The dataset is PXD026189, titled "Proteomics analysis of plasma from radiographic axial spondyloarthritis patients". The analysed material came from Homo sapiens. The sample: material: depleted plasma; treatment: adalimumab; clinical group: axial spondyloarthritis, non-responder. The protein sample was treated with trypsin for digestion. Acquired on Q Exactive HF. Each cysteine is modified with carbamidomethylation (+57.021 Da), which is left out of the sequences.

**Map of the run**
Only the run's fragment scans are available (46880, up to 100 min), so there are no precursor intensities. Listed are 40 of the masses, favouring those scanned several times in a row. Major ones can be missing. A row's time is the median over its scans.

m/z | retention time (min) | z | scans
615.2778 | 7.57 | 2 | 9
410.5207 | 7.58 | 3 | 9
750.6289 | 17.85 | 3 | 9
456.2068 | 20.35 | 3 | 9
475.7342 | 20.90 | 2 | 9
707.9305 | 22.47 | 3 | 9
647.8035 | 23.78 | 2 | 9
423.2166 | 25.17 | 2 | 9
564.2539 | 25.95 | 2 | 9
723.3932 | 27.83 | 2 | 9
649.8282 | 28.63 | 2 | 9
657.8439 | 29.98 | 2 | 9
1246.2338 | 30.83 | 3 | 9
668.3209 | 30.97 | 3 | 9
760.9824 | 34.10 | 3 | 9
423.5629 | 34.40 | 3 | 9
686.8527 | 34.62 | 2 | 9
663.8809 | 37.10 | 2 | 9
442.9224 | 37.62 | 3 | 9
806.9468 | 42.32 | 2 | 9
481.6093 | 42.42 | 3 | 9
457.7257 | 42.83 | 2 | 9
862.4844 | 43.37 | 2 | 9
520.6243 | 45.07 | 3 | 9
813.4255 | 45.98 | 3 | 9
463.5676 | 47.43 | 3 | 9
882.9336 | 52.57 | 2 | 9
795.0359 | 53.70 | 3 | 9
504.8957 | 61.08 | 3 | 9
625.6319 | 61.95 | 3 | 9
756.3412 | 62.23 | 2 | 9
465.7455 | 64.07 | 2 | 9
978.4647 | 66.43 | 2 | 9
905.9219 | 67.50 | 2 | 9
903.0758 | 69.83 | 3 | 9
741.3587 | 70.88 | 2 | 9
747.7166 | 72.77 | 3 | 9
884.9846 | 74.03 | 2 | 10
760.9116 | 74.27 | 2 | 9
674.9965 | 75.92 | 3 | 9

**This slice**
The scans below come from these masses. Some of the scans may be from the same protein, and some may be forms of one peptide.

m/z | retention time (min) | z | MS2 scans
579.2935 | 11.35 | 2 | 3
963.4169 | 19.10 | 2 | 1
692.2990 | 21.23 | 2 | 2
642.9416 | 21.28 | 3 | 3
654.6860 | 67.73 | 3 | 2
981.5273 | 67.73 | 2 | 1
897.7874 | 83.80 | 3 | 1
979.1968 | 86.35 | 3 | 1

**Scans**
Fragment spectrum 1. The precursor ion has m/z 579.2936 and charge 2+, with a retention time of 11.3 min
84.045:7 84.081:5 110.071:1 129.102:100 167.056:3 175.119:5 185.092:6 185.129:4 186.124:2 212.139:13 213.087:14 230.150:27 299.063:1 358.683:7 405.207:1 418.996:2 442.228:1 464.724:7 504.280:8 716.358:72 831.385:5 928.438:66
Shortlist:
1. KTPDWFAHR, outside chance, 30%
Fragment ions: 84.08 -> immonium K-NH3, 110.07 -> immonium H, 175.12 -> y1+, 185.09 -> PD-CO internal, 212.14 -> b2-H2O+, 213.09 -> PD internal, 230.15 -> b2+, 358.68 -> y5++, 442.23 -> b4+, 464.72 -> y7++, 716.36 -> y5+, 831.39 -> y6+, 928.44 -> y7+

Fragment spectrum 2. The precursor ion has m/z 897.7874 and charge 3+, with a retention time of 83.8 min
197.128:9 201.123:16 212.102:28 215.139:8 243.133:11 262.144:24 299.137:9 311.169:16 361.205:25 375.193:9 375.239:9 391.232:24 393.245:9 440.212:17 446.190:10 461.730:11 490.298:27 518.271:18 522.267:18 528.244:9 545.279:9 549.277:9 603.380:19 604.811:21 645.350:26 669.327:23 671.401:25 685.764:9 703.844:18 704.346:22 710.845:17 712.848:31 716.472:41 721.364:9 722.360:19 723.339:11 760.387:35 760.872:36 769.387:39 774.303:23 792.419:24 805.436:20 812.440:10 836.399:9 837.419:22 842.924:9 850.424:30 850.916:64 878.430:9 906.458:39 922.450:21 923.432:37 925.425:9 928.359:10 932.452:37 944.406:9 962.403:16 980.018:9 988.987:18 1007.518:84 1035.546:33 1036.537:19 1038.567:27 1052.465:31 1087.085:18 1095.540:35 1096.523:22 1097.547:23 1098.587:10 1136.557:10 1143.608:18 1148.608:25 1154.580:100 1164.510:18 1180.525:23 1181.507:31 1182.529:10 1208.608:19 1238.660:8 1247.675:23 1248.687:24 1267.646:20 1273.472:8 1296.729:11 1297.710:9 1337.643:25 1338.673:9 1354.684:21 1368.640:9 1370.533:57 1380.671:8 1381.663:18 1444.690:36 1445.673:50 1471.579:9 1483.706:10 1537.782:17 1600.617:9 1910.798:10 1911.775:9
Shortlist:
1. LKHELTDEELQ[Deamidated]SLFTNFANVVDK, secure, 99%
Source protein: Afamin (AFM, P43652)
Fragment ions: 262.14 -> y2+, 361.21 -> y3+, 604.81 -> b10++, 645.35 -> y6+, 669.33 -> b11++, 703.84 -> b12-H2O++, 704.35 -> b12-NH3++, 712.85 -> b12++, 760.39 -> b13-H2O++, 760.87 -> b13-NH3++, 769.39 -> b13++, 792.42 -> y7+, 842.92 -> b14++, 906.46 -> y8+, 1007.52 -> y9+, 1095.54 -> b9+, 1136.56 -> y10-H2O+, 1154.58 -> y10+, 1208.61 -> b10+, 1267.65 -> y11+, 1337.64 -> b11+, 1354.68 -> y12+, 1483.71 -> y13+, 1537.78 -> b13+

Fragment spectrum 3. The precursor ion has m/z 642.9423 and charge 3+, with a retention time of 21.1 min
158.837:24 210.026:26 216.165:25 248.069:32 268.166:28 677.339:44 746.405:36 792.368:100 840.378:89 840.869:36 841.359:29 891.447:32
Shortlist:
1. SCCEEQNKVN[Deamidated]CLQTR, probable, 85%
Source protein: Afamin (AFM, P43652)
Fragment ions: 248.07 -> b2+, 677.34 -> y5+, 792.37 -> y6+, 840.38 -> y13++

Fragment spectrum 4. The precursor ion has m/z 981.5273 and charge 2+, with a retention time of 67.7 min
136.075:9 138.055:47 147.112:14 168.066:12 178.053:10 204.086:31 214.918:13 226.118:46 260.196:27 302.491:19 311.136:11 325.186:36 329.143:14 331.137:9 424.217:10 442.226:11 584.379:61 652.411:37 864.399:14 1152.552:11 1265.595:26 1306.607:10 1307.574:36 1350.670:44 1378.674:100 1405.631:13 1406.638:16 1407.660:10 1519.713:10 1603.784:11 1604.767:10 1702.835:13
Shortlist:
1. RYSAWAESVTNLPQVIK, probable, 90%
Source protein: Complement component C7 (C7, P10643)
Fragment ions: 136.08 -> immonium Y, 147.11 -> y1+, 260.20 -> y2+, 325.19 -> NLP internal, 584.38 -> y5+, 864.40 -> b7+, 1265.60 -> b11+, 1350.67 -> a12+, 1378.67 -> b12+, 1603.78 -> b14+, 1702.84 -> b15+

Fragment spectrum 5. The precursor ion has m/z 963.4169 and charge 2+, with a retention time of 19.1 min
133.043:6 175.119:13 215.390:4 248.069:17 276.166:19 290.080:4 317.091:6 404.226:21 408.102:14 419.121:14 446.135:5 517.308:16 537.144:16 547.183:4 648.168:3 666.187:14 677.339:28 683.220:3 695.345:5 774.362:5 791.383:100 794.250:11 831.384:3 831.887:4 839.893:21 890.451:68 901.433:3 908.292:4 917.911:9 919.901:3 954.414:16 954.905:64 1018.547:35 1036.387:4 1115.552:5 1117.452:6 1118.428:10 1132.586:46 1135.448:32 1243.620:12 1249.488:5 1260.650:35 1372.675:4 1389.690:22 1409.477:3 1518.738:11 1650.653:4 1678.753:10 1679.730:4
Against scan 3, the neutral mass is about 0.99 Da lighter. The peaks in common include scan 3's b2+ and y5+. Moved by the same mass, divided by the ion's charge: that scan's y6+ to 791.38, y13++ to 839.89.
Shortlist:
1. SCCEEQNKVNCLQTR, secure, 99%
Source protein: Afamin (AFM, P43652)
Fragment ions: 133.04 -> immonium C(cam), 175.12 -> y1+, 248.07 -> b2+, 276.17 -> y2+, 290.08 -> CE internal, 404.23 -> y3+, 408.10 -> b3+, 419.12 -> CEE internal, 517.31 -> y4+, 537.14 -> b4+, 547.18 -> CEEQ internal, 648.17 -> b5-H2O+, 666.19 -> b5+, 677.34 -> y5+, 695.35 -> y11++, 774.36 -> y6-NH3+, 791.38 -> y6+, 794.25 -> b6+, 831.38 -> y13-NH3++, 831.89 -> y13-NH3++ isotope, 839.89 -> y13++, 890.45 -> y7+, 908.29 -> b7+, 919.90 -> y14++, 954.41 -> p-H2O++, 954.91 -> p-NH3++, 1018.55 -> y8+, 1036.39 -> b8+, 1115.55 -> y9-NH3+, 1117.45 -> b9-H2O+, 1118.43 -> b9-NH3+, 1132.59 -> y9+, 1135.45 -> b9+, 1243.62 -> y10-NH3+, 1249.49 -> b10+, 1260.65 -> y10+, 1372.68 -> y11-NH3+, 1389.69 -> y11+, 1518.74 -> y12+, 1650.65 -> b13+, 1678.75 -> y13+

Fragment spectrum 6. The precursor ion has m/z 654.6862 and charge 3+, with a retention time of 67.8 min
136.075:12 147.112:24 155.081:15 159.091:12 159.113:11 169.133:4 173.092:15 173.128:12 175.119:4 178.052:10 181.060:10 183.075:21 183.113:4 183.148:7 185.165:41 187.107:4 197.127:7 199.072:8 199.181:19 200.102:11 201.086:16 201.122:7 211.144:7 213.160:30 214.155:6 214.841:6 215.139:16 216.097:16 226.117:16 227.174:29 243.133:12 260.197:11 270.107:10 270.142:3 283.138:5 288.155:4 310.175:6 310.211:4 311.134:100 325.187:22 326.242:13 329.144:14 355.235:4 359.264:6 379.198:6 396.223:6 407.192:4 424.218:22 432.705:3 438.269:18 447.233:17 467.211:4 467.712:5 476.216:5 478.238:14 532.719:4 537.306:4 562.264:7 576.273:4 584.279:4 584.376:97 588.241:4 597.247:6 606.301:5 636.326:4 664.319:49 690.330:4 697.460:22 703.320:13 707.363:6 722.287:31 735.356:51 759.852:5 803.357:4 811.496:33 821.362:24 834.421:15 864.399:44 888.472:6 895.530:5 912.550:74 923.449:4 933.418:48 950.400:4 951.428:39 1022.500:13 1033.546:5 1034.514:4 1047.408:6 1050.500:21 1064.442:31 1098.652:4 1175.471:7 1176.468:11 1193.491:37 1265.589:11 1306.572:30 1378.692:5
Same neutral mass as scan 4, in a different charge state and at about the same time. Recurring here: that scan's b7+, b11+, y1+, y2+ and y5+.
Shortlist:
1. RYSAWAESVTNLPQVIK, secure, 99%
Source protein: Complement component C7 (C7, P10643)
Fragment ions: 136.08 -> immonium Y, 147.11 -> y1+, 159.09 -> immonium W, 260.20 -> y2+, 288.16 -> SVT internal, 325.19 -> NLP internal, 359.26 -> y3+, 432.71 -> b7++, 438.27 -> LPQV internal, 467.21 -> b8-H2O++, 467.71 -> b8-NH3++, 476.22 -> b8++, 478.24 -> b4+, 576.27 -> b10++, 584.38 -> y5+, 636.33 -> a5+, 664.32 -> b5+, 697.46 -> y6+, 707.36 -> a6+, 735.36 -> b6+, 811.50 -> y7+, 864.40 -> b7+, 895.53 -> y8-NH3+, 912.55 -> y8+, 933.42 -> b8-H2O+, 951.43 -> b8+, 1022.50 -> a9+, 1050.50 -> b9+, 1098.65 -> y10+, 1265.59 -> b11+

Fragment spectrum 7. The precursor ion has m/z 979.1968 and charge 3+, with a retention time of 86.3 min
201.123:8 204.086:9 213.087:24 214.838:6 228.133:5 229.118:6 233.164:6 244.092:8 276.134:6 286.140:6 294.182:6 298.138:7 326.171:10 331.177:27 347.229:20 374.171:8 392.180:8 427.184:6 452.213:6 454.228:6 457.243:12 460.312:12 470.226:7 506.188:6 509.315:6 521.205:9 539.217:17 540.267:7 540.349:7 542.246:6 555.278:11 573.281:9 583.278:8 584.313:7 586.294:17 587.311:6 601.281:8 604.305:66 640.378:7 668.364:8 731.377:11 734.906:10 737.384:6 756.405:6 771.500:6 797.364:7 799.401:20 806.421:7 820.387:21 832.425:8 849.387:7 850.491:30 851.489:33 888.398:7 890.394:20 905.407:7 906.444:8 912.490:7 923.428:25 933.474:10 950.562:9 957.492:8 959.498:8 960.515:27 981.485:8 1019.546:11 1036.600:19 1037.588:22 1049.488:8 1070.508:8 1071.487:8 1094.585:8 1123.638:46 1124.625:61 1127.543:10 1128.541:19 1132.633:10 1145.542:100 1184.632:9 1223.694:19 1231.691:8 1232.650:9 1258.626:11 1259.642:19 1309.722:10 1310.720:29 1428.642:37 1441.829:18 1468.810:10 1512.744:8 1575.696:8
Shortlist:
1. AVDQSVLLMKPEAELSVSSVYN[Deamidated]LLTVK isolated at M+1, favoured, 65%
2. AVDQ[Deamidated]SVLLMKPEAELSVSSVYN[Deamidated]LLTVK, outside chance, 25%
The extra dalton could be deamidation or an isotope peak.
Source protein: Pregnancy zone protein (PZP, P20742)
Fragment ions (best match): 286.14 -> b3+, 347.23 -> y3+, 460.31 -> y4+, 583.28 -> b6-NH3+, 756.41 -> b14++, 851.49 -> y7+, 950.56 -> y8+, 957.49 -> b9+, 1037.59 -> y9+, 1124.63 -> y10+, 1223.69 -> y11+, 1310.72 -> y12+

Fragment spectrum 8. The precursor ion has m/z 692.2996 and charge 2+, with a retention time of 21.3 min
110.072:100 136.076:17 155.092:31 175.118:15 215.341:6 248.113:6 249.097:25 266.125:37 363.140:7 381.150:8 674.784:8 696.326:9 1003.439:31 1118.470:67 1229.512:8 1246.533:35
Shortlist:
1. HQDGSYSTFGER, probable, 90%
Source protein: Pregnancy zone protein (PZP, P20742)
Fragment ions: 110.07 -> immonium H, 136.08 -> immonium Y, 175.12 -> y1+, 248.11 -> b2-H2O+, 249.10 -> b2-NH3+, 266.13 -> b2+, 363.14 -> b3-H2O+, 381.15 -> b3+, 696.33 -> y6+, 1003.44 -> y9+, 1118.47 -> y10+, 1229.51 -> y11-NH3+, 1246.53 -> y11+

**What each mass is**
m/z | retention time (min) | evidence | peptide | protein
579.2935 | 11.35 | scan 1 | KTPDWFAHR (only a guess) | -
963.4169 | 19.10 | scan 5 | SCCEEQNKVNCLQTR | AFM
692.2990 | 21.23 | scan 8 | HQDGSYSTFGER | PZP
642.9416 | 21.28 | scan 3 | SCCEEQNKVN[Deamidated]CLQTR | AFM
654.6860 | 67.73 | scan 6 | RYSAWAESVTNLPQVIK | C7
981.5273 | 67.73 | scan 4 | RYSAWAESVTNLPQVIK | C7
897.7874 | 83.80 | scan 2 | LKHELTDEELQ[Deamidated]SLFTNFANVVDK | AFM
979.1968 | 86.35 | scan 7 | AVDQSVLLMKPEAELSVSSVYN[Deamidated]LLTVK isolated at M+1 (uncertain) | PZP

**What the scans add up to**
- Scans 2, 3 and 5: 2 peptides of Afamin (AFM, P43652). These scans cover residues 191-205 and 557-579 of its 599 residues.
- Scans 7 and 8: 2 peptides of Pregnancy zone protein (PZP, P20742). These scans cover residues 595-621 and 1026-1037 of its 1482 residues.